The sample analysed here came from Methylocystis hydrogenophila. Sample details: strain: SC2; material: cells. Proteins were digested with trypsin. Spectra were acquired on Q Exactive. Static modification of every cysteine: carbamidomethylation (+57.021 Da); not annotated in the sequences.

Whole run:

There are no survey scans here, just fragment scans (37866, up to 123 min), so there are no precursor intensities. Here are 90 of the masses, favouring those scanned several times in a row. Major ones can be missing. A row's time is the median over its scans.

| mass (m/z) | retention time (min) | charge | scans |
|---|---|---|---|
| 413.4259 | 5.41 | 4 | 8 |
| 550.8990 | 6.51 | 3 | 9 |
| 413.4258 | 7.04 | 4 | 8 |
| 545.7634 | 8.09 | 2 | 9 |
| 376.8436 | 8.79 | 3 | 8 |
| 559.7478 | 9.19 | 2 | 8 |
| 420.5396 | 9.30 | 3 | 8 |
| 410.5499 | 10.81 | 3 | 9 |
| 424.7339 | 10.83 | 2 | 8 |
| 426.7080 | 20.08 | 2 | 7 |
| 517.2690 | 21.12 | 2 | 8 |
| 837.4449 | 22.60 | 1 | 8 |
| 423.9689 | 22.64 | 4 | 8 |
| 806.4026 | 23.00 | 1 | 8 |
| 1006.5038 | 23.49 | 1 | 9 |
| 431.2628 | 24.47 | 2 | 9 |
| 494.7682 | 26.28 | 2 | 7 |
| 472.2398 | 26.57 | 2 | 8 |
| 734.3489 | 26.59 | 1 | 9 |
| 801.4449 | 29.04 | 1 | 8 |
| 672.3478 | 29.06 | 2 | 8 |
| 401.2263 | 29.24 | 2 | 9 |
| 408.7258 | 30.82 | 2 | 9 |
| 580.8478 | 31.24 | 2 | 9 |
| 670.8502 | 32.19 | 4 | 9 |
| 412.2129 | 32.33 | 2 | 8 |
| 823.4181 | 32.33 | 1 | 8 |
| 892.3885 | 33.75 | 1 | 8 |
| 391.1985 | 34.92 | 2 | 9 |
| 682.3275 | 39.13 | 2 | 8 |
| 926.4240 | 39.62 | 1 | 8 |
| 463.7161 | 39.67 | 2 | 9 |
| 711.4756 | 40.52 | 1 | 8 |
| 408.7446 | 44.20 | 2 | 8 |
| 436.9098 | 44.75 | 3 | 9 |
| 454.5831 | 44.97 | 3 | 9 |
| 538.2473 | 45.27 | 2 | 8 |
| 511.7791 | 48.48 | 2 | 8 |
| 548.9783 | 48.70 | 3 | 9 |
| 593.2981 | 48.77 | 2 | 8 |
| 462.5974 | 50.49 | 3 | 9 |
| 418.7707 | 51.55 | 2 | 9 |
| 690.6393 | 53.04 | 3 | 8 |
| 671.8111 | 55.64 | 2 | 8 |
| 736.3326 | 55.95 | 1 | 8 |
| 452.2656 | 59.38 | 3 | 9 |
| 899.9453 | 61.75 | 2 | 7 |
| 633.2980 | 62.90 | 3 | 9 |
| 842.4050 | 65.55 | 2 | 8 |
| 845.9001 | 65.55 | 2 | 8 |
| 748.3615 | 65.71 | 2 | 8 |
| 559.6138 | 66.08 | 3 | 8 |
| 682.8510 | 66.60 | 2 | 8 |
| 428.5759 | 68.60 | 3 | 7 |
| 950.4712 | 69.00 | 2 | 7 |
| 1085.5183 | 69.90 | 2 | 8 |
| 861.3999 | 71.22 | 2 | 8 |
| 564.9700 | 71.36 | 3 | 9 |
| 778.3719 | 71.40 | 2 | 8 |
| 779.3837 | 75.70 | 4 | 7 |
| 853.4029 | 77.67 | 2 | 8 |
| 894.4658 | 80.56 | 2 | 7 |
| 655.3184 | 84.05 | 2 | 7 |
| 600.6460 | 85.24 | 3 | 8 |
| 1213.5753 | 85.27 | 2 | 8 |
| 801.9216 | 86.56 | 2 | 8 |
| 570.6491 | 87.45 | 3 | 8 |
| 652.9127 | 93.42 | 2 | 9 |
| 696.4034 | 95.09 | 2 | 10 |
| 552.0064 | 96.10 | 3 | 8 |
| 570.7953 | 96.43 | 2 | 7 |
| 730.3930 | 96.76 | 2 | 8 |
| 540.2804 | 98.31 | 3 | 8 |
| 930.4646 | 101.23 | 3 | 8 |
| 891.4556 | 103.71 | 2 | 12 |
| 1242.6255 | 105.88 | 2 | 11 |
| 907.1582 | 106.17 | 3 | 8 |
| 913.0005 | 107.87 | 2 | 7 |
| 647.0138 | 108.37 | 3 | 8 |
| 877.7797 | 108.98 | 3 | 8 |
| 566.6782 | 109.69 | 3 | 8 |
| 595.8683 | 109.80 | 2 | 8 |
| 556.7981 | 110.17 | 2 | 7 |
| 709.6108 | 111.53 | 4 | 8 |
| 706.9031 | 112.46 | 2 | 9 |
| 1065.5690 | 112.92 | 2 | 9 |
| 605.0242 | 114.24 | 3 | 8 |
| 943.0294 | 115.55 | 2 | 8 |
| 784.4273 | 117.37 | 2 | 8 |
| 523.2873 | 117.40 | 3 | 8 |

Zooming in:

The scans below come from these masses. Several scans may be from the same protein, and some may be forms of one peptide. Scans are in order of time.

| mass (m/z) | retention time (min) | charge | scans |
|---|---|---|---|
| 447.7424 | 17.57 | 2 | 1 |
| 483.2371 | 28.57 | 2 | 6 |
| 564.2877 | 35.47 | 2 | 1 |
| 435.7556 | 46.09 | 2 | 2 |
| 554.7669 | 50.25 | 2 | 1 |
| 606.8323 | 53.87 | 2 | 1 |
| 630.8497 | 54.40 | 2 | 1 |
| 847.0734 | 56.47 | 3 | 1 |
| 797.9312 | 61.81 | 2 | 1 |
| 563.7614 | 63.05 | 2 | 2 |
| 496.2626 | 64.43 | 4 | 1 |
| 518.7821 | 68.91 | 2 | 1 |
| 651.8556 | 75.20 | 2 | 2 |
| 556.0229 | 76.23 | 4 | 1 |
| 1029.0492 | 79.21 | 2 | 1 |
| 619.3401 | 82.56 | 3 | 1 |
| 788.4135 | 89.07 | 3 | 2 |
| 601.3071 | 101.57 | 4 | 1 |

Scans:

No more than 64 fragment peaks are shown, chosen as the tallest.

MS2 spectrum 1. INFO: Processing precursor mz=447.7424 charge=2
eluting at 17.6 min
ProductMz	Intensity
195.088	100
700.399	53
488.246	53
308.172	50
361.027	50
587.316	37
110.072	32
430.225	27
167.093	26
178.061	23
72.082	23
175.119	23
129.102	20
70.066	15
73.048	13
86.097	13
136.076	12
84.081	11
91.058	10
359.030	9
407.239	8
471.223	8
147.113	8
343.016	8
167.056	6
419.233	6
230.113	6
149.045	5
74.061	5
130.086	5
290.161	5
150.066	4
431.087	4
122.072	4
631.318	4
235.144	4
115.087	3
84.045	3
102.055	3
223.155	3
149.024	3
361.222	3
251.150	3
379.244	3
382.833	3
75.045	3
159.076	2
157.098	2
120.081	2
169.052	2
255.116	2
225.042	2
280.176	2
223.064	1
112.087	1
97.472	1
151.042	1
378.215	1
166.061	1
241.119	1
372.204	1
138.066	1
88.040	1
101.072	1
Assignments: 175.119 y1, 488.246 y4, 587.316 y5, 700.399 y6, 419.233 y7++, 195.088 b2, 308.172 b3, 407.239 b4, 471.223 y4-NH3, 290.161 b3-H2O, 167.093 a2, 280.176 a3, 379.244 a4, 223.155 internal HL-CO, 251.150 internal HL, 70.066 immonium P, 72.082 immonium V, 84.045 immonium E-H2O, 86.097 immonium L/I, 102.055 immonium E, 110.072 immonium H, 112.087 immonium R-NH3
Best hit: GHLVPSER, 0.99

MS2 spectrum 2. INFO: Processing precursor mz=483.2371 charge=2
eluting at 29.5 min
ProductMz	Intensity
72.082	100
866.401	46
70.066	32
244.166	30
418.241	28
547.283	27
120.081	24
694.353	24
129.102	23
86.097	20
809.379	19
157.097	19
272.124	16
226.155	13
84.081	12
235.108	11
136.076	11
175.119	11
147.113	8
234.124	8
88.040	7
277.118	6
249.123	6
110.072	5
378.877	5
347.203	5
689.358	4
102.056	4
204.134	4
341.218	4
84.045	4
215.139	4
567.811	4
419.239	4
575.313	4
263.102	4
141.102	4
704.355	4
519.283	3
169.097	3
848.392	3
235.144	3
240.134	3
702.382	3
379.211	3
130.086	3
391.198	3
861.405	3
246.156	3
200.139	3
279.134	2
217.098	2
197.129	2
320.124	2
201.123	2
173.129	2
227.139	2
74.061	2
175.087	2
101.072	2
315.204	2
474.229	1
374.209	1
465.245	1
Assignments: 175.119 y1, 246.156 y2, 347.203 y3, 418.241 y4, 547.283 y5, 694.353 y6, 809.379 y7, 866.401 y8, 157.097 b2, 272.124 b3, 848.392 y8-H2O, 129.102 a2, 474.229 p-H2O++, 235.108 internal DF-CO, 249.123 internal FE-CO, 263.102 internal DF, 277.118 internal FE, 320.124 internal GDF, 72.082 immonium V, 74.061 immonium T, 84.045 immonium E-H2O, 88.040 immonium D, 102.056 immonium E, 120.081 immonium F
Best hit: VGDFEATAR, 0.99

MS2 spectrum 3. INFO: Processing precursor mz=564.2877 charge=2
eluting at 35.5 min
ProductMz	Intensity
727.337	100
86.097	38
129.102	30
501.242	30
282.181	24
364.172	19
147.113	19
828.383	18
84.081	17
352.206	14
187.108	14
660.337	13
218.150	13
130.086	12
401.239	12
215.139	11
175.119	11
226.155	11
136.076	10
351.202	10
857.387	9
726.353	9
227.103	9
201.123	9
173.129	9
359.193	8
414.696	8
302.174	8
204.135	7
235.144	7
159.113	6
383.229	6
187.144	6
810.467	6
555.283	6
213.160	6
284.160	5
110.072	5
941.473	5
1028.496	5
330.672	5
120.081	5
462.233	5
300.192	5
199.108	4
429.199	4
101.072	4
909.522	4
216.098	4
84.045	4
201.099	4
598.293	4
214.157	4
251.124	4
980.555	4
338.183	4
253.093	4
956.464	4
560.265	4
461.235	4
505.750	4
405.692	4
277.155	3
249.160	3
Assignments: 175.119 y1, 501.242 y5, 251.124 y5++, 727.337 y7, 364.172 y7++, 828.383 y8, 414.696 y8++, 941.473 y9, 1028.496 y10, 187.108 b2, 300.192 b3, 401.239 b4, 405.692 y8-H2O++, 462.233 y9-H2O++, 505.750 y10-H2O++, 282.181 b3-H2O, 383.229 b4-H2O, 159.113 a2, 555.283 p-H2O++, 173.129 internal SL-CO, 187.144 internal LT-CO, 199.108 internal TP, 201.123 internal SL, 215.139 internal LT, 227.103 internal PE, 284.160 internal SLT-H2O, 302.174 internal SLT, 84.045 immonium E-H2O, 86.097 immonium L/I
Best hit: VSLTPEPGGDR, 0.99

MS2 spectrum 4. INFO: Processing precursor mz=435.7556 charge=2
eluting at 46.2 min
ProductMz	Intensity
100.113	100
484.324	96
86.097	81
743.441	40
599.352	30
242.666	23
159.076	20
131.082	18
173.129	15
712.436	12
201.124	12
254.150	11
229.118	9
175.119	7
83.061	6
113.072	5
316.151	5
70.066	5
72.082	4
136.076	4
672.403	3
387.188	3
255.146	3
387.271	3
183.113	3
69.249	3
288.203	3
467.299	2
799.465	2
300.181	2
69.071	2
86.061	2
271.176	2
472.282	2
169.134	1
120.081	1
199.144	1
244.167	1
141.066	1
Assignments: 175.119 y1, 288.203 y2, 387.271 y3, 484.324 y4, 242.666 y4++, 599.352 y5, 300.181 y5++, 712.436 y6, 799.465 y7, 159.076 b2, 387.188 b4, 271.176 y2-NH3, 467.299 y4-NH3, 141.066 b2-H2O, 254.150 b3-H2O, 131.082 a2, 244.167 a3, 173.129 internal SL-CO, 183.113 internal SL-H2O, 201.124 internal SL, 229.118 internal LD, 316.151 internal SLD, 70.066 immonium P, 72.082 immonium V, 86.097 immonium L/I
Best hit: ASLDPVLR, 0.99

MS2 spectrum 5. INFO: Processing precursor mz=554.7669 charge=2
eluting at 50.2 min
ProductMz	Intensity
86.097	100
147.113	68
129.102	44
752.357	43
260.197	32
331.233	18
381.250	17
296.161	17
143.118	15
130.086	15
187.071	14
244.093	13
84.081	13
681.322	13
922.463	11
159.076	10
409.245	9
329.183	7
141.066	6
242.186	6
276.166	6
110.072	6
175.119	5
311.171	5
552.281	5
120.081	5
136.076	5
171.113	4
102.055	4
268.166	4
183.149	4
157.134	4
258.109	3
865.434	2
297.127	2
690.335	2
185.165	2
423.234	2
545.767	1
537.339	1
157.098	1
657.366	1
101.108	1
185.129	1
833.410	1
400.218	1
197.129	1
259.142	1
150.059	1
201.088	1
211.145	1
Assignments: 175.119 y1, 276.166 y2, 423.234 y3, 552.281 y4, 681.322 y5, 752.357 y6, 865.434 y7, 922.463 y8, 187.071 b2, 244.093 b3, 259.142 y2-NH3, 159.076 a2, 545.767 p-H2O++, 143.118 internal GI-CO, 157.134 internal IA-CO, 171.113 internal GI, 185.129 internal IA, 201.088 internal AE, 86.097 immonium L/I, 102.055 immonium E, 120.081 immonium F
Best hit: GEGIAEEFTR, 0.99

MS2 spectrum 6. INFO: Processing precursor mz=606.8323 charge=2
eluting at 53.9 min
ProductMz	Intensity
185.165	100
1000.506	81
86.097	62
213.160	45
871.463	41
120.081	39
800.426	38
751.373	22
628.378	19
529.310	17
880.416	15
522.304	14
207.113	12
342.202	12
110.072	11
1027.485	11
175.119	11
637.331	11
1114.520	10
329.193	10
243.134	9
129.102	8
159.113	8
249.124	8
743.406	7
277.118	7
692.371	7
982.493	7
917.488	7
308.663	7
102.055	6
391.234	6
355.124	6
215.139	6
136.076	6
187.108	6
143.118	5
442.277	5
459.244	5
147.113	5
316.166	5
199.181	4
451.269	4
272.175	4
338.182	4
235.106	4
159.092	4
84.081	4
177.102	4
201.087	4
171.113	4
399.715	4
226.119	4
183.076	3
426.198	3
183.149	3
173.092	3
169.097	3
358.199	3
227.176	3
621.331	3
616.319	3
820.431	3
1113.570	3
Assignments: 175.119 y1, 272.175 y2, 329.193 y3, 442.277 y4, 529.310 y5, 628.378 y6, 743.406 y7, 800.426 y8, 871.463 y9, 1000.506 y10, 213.160 b2, 342.202 b3, 982.493 y10-H2O, 185.165 a2, 143.118 internal LG-CO, 159.113 internal VS-CO, 169.097 internal VS-H2O, 171.113 internal LG, 173.092 internal EA-CO, 183.076 internal EA-H2O, 187.108 internal VS, 201.087 internal EA, 215.139 internal IE-CO, 243.134 internal IE, 86.097 immonium L/I, 102.055 immonium E
Best hit: VIEAGDVSLGPR, 0.99
Likely interfering peptide: HLVHEVTSPQAFEGLR/3 at m/z 607.32, with 616.319 b5, 692.371 y6, 820.431 y7, 917.488 y8

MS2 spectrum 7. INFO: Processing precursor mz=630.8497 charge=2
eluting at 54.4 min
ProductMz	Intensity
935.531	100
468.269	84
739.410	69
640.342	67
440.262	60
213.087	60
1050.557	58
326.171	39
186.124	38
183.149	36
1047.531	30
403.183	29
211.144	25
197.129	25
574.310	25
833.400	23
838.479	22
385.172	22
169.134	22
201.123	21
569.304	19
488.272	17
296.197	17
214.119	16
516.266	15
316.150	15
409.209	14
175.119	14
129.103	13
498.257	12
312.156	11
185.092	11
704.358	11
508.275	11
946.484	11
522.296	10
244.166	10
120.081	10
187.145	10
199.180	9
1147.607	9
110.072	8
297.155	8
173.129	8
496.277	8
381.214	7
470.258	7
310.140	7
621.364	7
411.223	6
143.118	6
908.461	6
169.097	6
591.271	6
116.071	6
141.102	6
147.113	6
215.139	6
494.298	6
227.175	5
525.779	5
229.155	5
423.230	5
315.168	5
Assignments: 175.119 y1, 440.262 y4, 569.304 y5, 640.342 y6, 739.410 y7, 838.479 y8, 935.531 y9, 468.269 y9++, 1050.557 y10, 525.779 y10++, 1147.607 y11, 574.310 y11++, 211.144 b2, 326.171 b3, 522.296 b5, 621.364 b6, 183.149 a2, 494.298 a5, 141.102 internal PA-CO, 169.097 internal PA, 169.134 internal PV-CO, 185.092 internal PD-CO, 197.129 internal PV, 213.087 internal PD, 296.197 internal PVV, 310.140 internal PDP, 312.156 internal DPV, 409.209 internal PDPV, 411.223 internal DPVV, 496.277 internal PVVAE, 508.275 internal PDPVV
Best hit: LPDPVVAEPAPR, 0.99

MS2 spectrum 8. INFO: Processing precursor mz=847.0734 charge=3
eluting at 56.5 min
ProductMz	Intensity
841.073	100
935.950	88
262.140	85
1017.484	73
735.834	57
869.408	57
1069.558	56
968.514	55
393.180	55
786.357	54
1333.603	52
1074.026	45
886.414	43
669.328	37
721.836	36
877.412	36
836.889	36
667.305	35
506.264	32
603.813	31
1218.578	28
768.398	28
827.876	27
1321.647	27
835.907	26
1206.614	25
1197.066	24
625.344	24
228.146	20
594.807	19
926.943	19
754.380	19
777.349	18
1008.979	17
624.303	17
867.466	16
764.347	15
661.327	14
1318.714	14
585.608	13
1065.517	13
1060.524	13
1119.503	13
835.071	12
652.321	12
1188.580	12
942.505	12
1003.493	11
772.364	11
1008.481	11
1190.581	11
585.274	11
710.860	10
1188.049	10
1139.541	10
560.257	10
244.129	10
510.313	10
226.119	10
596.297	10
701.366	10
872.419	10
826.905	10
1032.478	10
Assignments: 262.140 y2, 393.180 y3, 506.264 y4, 669.328 y5, 768.398 y6, 867.466 y7, 968.514 y8, 1069.558 y9, 1206.614 y10, 603.813 y10++, 1321.647 y11, 661.327 y11++, 710.860 y12++, 835.907 y14++, 228.146 b2, 510.313 b5, 625.344 b6, 754.380 b7, 869.408 b8, 1032.478 b9, 1119.503 b10, 560.257 b10++, 1218.578 b11, 1333.603 b12, 667.305 b12++, 735.834 b13++, 786.357 b14++, 836.889 b15++, 886.414 b16++, 935.950 b17++, 1017.484 b18++, 1074.026 b19++, 1139.541 b20++, 1197.066 b21++, 244.129 y2-H2O, 594.807 y10-H2O++, 652.321 y11-H2O++, 826.905 y14-H2O++, 777.349 b14-H2O++, 827.876 b15-H2O++, 877.412 b16-H2O++, 926.943 b17-H2O++, 1008.481 b18-H2O++, 1008.979 b18-NH3++, 1065.517 b19-NH3++, 1188.049 b21-H2O++, 1190.581 a11, 841.073 p-H2O+++, 226.119 internal APG
Best hit: RAPGKDEDYSVDHTTVVYLMDK, 0.99

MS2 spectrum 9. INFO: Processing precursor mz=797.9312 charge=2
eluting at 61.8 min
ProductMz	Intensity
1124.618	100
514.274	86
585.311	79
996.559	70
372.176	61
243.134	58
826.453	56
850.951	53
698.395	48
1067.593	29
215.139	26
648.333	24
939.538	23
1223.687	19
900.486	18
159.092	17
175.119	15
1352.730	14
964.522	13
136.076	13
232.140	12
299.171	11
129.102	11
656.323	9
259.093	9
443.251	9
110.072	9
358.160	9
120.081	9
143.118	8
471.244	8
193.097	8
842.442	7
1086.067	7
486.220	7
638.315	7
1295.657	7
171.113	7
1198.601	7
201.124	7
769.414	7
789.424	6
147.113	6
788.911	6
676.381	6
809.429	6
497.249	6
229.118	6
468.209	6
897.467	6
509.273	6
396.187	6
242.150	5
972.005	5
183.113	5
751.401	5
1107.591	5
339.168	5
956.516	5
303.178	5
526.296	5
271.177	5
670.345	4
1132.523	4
Assignments: none made
Best hit: unidentified

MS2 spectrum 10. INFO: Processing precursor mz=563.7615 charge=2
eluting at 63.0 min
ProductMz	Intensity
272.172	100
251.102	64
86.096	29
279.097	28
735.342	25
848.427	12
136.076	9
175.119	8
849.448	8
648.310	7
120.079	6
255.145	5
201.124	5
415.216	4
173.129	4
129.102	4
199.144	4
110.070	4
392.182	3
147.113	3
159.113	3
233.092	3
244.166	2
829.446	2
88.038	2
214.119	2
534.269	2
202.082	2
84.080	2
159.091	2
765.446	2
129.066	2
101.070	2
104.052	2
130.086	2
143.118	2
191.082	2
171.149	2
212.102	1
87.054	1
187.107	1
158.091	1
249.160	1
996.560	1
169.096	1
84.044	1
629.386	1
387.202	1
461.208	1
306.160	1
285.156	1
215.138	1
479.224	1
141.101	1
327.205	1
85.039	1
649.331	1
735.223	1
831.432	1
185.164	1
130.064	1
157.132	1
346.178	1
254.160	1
Assignments: 175.119 y1, 272.172 y2, 387.202 y3, 534.269 y4, 648.310 y5, 735.342 y6, 848.427 y7, 279.097 b2, 392.182 b3, 158.091 y1-NH3, 254.160 y2-H2O, 255.145 y2-NH3, 461.208 b4-H2O, 88.038 a1, 251.102 a2, 173.129 internal LS-CO, 201.124 internal LS, 202.082 internal SN, 86.096 immonium L/I, 87.054 immonium N, 120.079 immonium F, 136.076 immonium Y
Best hit: DYLSNFDPR, 0.99

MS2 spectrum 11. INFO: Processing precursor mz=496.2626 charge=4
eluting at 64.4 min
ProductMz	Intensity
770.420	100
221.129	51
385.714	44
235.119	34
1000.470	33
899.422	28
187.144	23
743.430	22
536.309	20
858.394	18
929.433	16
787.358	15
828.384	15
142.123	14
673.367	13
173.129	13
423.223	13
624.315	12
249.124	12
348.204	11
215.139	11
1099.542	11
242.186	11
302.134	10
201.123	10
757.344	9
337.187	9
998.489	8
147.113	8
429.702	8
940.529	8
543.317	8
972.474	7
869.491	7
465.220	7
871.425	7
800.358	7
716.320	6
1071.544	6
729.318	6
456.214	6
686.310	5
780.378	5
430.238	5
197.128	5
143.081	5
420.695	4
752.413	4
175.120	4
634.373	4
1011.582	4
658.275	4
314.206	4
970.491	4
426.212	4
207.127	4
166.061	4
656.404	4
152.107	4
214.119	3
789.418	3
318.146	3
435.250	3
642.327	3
Assignments: 147.113 y1, 423.223 y3, 536.309 y4, 673.367 y5, 337.187 y5++, 770.420 y6, 385.714 y6++, 869.491 y7, 435.250 y7++, 940.529 y8, 215.139 b2, 314.206 b3, 752.413 y6-H2O, 197.128 b2-H2O, 187.144 a2, 214.119 internal AAA, 348.204 internal PHI, 624.315 internal PHIFE
Best hit: ITVDRDEAAAAVPHIFEK, 0.99

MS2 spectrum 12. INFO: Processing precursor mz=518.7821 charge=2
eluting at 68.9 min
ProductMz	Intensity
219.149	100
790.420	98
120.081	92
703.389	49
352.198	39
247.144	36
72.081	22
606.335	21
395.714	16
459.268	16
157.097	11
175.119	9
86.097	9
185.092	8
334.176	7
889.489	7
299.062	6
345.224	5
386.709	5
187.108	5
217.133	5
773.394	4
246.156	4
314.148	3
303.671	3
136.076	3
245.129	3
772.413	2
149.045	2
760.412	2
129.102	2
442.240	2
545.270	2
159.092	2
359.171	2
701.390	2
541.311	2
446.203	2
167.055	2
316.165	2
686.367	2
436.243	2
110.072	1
Assignments: 175.119 y1, 246.156 y2, 345.224 y3, 459.268 y4, 606.335 y5, 303.671 y5++, 703.389 y6, 352.198 y6++, 790.420 y7, 395.714 y7++, 889.489 y8, 247.144 b2, 334.176 b3, 442.240 y4-NH3, 686.367 y6-NH3, 772.413 y7-H2O, 386.709 y7-H2O++, 436.243 y8-H2O++, 316.165 b3-H2O, 773.394 b7-H2O, 219.149 a2, 157.097 internal SP-CO, 185.092 internal SP, 187.108 internal VS, 217.133 internal PF-CO, 245.129 internal PF, 359.171 internal PFN, 446.203 internal SPFN, 72.081 immonium V, 120.081 immonium F
Best hit: FVSPFNVAR, 0.99

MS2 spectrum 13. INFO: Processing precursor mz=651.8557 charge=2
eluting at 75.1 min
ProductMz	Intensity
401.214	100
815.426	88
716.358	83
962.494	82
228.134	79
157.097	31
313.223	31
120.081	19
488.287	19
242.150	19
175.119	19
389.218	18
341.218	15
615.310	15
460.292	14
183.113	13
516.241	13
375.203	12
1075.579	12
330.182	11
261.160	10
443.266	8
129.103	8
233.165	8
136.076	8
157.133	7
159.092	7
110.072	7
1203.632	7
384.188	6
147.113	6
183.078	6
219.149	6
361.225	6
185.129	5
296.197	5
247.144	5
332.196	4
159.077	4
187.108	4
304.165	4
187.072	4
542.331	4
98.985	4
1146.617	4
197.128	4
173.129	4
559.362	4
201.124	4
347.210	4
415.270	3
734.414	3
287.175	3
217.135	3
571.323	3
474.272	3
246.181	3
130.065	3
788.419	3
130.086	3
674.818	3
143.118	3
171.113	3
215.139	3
Assignments: 175.119 y1, 304.165 y2, 401.214 y3, 516.241 y4, 615.310 y5, 716.358 y6, 815.426 y7, 962.494 y8, 1075.579 y9, 1146.617 y10, 1203.632 y11, 157.097 b2, 228.134 b3, 341.218 b4, 488.287 b5, 384.188 y3-NH3, 129.103 a2, 313.223 a4, 460.292 a5, 157.133 internal AL-CO, 173.129 internal VT-CO, 183.113 internal VT-H2O, 185.129 internal AL, 201.124 internal VT, 219.149 internal FV-CO, 233.165 internal LF-CO, 242.150 internal GAL, 247.144 internal FV, 261.160 internal LF, 332.196 internal ALF, 389.218 internal GALF, 120.081 immonium F
Best hit: VGALFVTVDPER, 0.99

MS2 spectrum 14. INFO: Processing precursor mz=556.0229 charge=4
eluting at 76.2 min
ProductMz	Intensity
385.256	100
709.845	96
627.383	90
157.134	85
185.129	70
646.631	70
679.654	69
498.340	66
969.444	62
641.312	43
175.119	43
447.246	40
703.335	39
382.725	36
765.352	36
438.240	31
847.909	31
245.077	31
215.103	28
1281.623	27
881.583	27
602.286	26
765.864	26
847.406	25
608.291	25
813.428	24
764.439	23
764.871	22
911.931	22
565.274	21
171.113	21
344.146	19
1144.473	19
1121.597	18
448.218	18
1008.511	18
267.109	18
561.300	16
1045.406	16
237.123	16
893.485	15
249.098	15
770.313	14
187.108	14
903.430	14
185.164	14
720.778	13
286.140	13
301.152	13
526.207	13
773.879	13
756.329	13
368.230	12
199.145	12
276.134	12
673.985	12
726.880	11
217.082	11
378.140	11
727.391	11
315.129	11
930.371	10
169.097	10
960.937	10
Assignments: none made
Best hit: unassigned

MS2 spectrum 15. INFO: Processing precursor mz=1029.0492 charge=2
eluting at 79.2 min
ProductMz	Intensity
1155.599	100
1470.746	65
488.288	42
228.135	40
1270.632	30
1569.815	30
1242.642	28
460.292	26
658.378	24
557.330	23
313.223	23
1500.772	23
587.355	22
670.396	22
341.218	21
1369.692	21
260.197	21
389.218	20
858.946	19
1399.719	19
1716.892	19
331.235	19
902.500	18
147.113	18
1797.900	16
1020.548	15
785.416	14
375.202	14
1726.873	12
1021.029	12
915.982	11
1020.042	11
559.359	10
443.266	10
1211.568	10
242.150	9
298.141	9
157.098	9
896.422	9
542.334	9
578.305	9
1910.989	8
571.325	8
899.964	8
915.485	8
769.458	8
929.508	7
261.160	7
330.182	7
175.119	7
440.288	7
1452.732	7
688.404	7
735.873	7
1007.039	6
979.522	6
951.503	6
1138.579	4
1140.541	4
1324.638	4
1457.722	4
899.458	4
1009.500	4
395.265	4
Relative to scan 13, the neutral mass is about 754.39 Da heavier. Recurring here: that scan's b2, b3, b4 and b5. Moved by the same mass: scan 13's y1 to 929.508 (y8 here), y3 to 1155.599 (y10 here), y4 to 1270.632 (y11 here), y5 to 1369.692 (y12 here), y6 to 1470.746 (y13 here).
Assignments: 147.113 y1, 260.197 y2, 331.235 y3, 557.330 y5, 658.378 y6, 929.508 y8, 1155.599 y10, 578.305 y10++, 1270.632 y11, 1369.692 y12, 1470.746 y13, 735.873 y13++, 1569.815 y14, 785.416 y14++, 1716.892 y15, 858.946 y15++, 915.485 y16++, 979.522 y18++, 157.098 b2, 228.135 b3, 341.218 b4, 488.288 b5, 587.355 b6, 688.404 b7, 902.500 b9, 1399.719 b13, 1500.772 b14, 1726.873 b16, 1797.900 b17, 899.458 b17++, 1910.989 b18, 313.223 y3-H2O, 1138.579 y10-NH3, 1452.732 y13-H2O, 670.396 b7-H2O, 769.458 b8-H2O, 460.292 a5, 559.359 a6, 1020.042 p-H2O++, 242.150 internal GAL, 261.160 internal LF, 298.141 internal PEA, 389.218 internal GALF, 915.982 y16++ isotope, 1020.548 p-H2O++ isotope
Best hit: VGALFVTVDPERDTPEALK, 0.99

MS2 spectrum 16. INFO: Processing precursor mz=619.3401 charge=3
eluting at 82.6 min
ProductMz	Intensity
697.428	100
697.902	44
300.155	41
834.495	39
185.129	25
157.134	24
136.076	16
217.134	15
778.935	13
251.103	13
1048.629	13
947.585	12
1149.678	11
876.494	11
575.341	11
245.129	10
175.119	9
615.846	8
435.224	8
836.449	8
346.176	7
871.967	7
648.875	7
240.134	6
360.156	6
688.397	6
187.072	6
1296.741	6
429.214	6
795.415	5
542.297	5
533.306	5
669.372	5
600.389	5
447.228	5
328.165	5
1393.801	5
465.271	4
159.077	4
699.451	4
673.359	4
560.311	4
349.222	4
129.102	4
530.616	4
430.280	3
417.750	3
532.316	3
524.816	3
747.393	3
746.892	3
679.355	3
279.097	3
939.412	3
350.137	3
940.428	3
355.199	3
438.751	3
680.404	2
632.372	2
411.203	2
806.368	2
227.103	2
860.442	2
Assignments: 175.119 y1, 430.280 y4, 600.389 y6, 697.428 y7, 349.222 y7++, 834.495 y8, 417.750 y8++, 947.585 y9, 1048.629 y10, 524.816 y10++, 1149.678 y11, 575.341 y11++, 1296.741 y12, 648.875 y12++, 1393.801 y13, 778.935 y14++, 836.449 y15++, 871.967 y16++, 185.129 b2, 300.155 b3, 680.404 y7-NH3, 688.397 y13-H2O++, 157.134 a2, 159.077 internal AD-CO, 187.072 internal AD, 217.134 internal PF-CO, 245.129 internal PF, 251.103 internal DY-CO, 279.097 internal DY, 328.165 internal PFT-H2O, 346.176 internal PFT, 350.137 internal ADY, 560.311 internal PFTTL, 136.076 immonium Y
Best hit: IADYPFTTLHPGLGVVR, 0.99

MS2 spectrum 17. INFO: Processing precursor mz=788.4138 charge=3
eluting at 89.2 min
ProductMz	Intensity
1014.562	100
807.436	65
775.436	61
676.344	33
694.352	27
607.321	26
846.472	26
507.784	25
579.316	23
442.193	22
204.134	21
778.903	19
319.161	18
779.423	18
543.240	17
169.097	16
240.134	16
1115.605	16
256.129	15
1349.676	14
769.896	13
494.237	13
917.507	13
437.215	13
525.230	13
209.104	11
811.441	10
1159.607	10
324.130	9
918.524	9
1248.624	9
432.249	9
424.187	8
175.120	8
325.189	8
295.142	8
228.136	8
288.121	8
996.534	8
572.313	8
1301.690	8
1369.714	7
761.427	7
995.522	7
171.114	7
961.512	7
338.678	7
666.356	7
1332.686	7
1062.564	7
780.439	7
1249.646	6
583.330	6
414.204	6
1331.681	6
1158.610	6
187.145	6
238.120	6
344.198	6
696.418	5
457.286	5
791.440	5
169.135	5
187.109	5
Assignments: 204.134 y2, 319.161 y3, 432.249 y4, 579.316 y5, 775.436 y7, 846.472 y8, 917.507 y9, 1014.562 y10, 507.784 y10++, 1115.605 y11, 778.903 y16++, 209.104 b2, 324.130 b3, 437.215 b4, 494.237 b5, 607.321 b6, 694.352 b7, 807.436 b8, 961.512 b10, 1062.564 b11, 1248.624 b13, 1349.676 b14, 187.109 y2-NH3, 769.896 y16-H2O++, 676.344 b7-H2O, 338.678 b7-H2O++, 666.356 a7, 169.097 internal PA, 171.114 internal IG, 238.120 internal PGT-H2O, 240.134 internal PAA, 256.129 internal PGT, 288.121 internal TGE, 344.198 internal PVF, 442.193 internal PGTGE, 543.240 internal PGTGET, 572.313 internal PVFID
Best hit: HADIGISLPGTGETPAAPVFIDGK, 0.99

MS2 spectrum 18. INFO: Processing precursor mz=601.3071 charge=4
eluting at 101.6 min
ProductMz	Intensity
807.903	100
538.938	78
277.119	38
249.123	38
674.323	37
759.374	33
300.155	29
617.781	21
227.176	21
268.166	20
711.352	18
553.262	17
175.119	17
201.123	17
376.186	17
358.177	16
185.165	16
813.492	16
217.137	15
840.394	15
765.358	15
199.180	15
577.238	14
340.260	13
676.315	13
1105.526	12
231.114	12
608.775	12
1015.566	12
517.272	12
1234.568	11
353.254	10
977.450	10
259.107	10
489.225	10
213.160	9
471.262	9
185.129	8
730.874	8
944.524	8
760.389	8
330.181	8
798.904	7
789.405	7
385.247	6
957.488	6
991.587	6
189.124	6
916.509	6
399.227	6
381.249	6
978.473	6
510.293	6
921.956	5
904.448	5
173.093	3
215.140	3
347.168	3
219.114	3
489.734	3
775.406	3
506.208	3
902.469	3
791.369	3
Assignments: 175.119 y1, 347.168 y3, 517.272 y5, 711.352 y7, 840.394 y8, 977.450 y9, 489.225 y9++, 1105.526 y11, 553.262 y11++, 1234.568 y12, 617.781 y12++, 674.323 y13++, 730.874 y14++, 759.374 y15++, 807.903 y16++, 538.938 y16+++, 921.956 y18++, 957.488 y19++, 277.119 b2, 376.186 b3, 608.775 y12-H2O++, 798.904 y16-H2O++, 259.107 b2-H2O, 358.177 b3-H2O, 471.262 b4-H2O, 249.123 a2, 185.129 internal LA, 185.165 internal VL-CO, 199.180 internal LI-CO, 213.160 internal VL, 227.176 internal LI, 268.166 internal IPG, 300.155 internal LAD, 381.249 internal IPGL, 399.227 internal VLAD, 510.293 internal PGLIE
Best hit: EFVLADIPGLIEGAHEGHGLGDR, 0.99

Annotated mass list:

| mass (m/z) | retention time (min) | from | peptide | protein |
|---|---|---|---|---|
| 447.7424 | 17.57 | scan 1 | GHLVPSER | FAD-binding protein (A0ABX6ENP6) |
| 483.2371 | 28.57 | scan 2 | VGDFEATAR | FAD-binding protein (A0ABX6ENP6) |
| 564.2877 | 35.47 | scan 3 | VSLTPEPGGDR | ispG |
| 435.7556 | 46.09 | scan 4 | ASLDPVLR | SCO family protein (A0A3G8M3G1) |
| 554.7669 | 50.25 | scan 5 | GEGIAEEFTR | ispG |
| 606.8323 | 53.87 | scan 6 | VIEAGDVSLGPR | a variant or close relative of biotin--[biotin carboxyl-carrier protein] ligase (A0A3G8M0E6) |
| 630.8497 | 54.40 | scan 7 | LPDPVVAEPAPR | ispG |
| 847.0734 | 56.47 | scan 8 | RAPGKDEDYSVDHTTVVYLMDK | SCO family protein (A0A3G8M3G1) |
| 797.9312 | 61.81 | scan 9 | unknown | - |
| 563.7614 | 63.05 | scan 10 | DYLSNFDPR | SCO family protein (A0A3G8M3G1) |
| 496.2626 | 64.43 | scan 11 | ITVDRDEAAAAVPHIFEK | ispG |
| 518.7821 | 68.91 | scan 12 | FVSPFNVAR | SCO family protein (A0A3G8M3G1) |
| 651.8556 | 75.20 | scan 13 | VGALFVTVDPER | SCO family protein (A0A3G8M3G1) |
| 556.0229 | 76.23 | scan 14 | unknown | - |
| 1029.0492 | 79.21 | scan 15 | VGALFVTVDPERDTPEALK | SCO family protein (A0A3G8M3G1) |
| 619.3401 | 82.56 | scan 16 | IADYPFTTLHPGLGVVR | obg |
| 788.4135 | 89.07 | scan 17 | HADIGISLPGTGETPAAPVFIDGK | ispG |
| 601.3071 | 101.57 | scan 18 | EFVLADIPGLIEGAHEGHGLGDR | obg |

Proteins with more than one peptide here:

- Scans 1 and 2: 2 peptides of FAD-binding protein (F7D13_13875, A0ABX6ENP6, Methylocystis rosea). These scans cover residues 130-138 and 170-177 of its 394 residues.
- Scans 3, 5, 7, 11 and 17: 5 peptides of 4-hydroxy-3-methylbut-2-en-1-yl diphosphate synthase (flavodoxin) (ispG, A0A3G8MAC2, Methylocystis rosea). These scans cover residues 10-21, 77-94, 281-291, 373-396 and 403-412 of its 432 residues.
- Scans 4, 8, 10, 12, 13 and 15: 6 peptides of SCO family protein (EHO51_02345, A0A3G8M3G1, Methylocystis rosea). These scans cover residues 118-145, 154-161, 169-190 and 194-202 of its 215 residues.
- Scans 16 and 18: 2 peptides of GTPase Obg (obg, A0A9W6GXJ4, Methylocystis echinoides). These scans cover residues 186-202 and 207-229 of its 353 residues.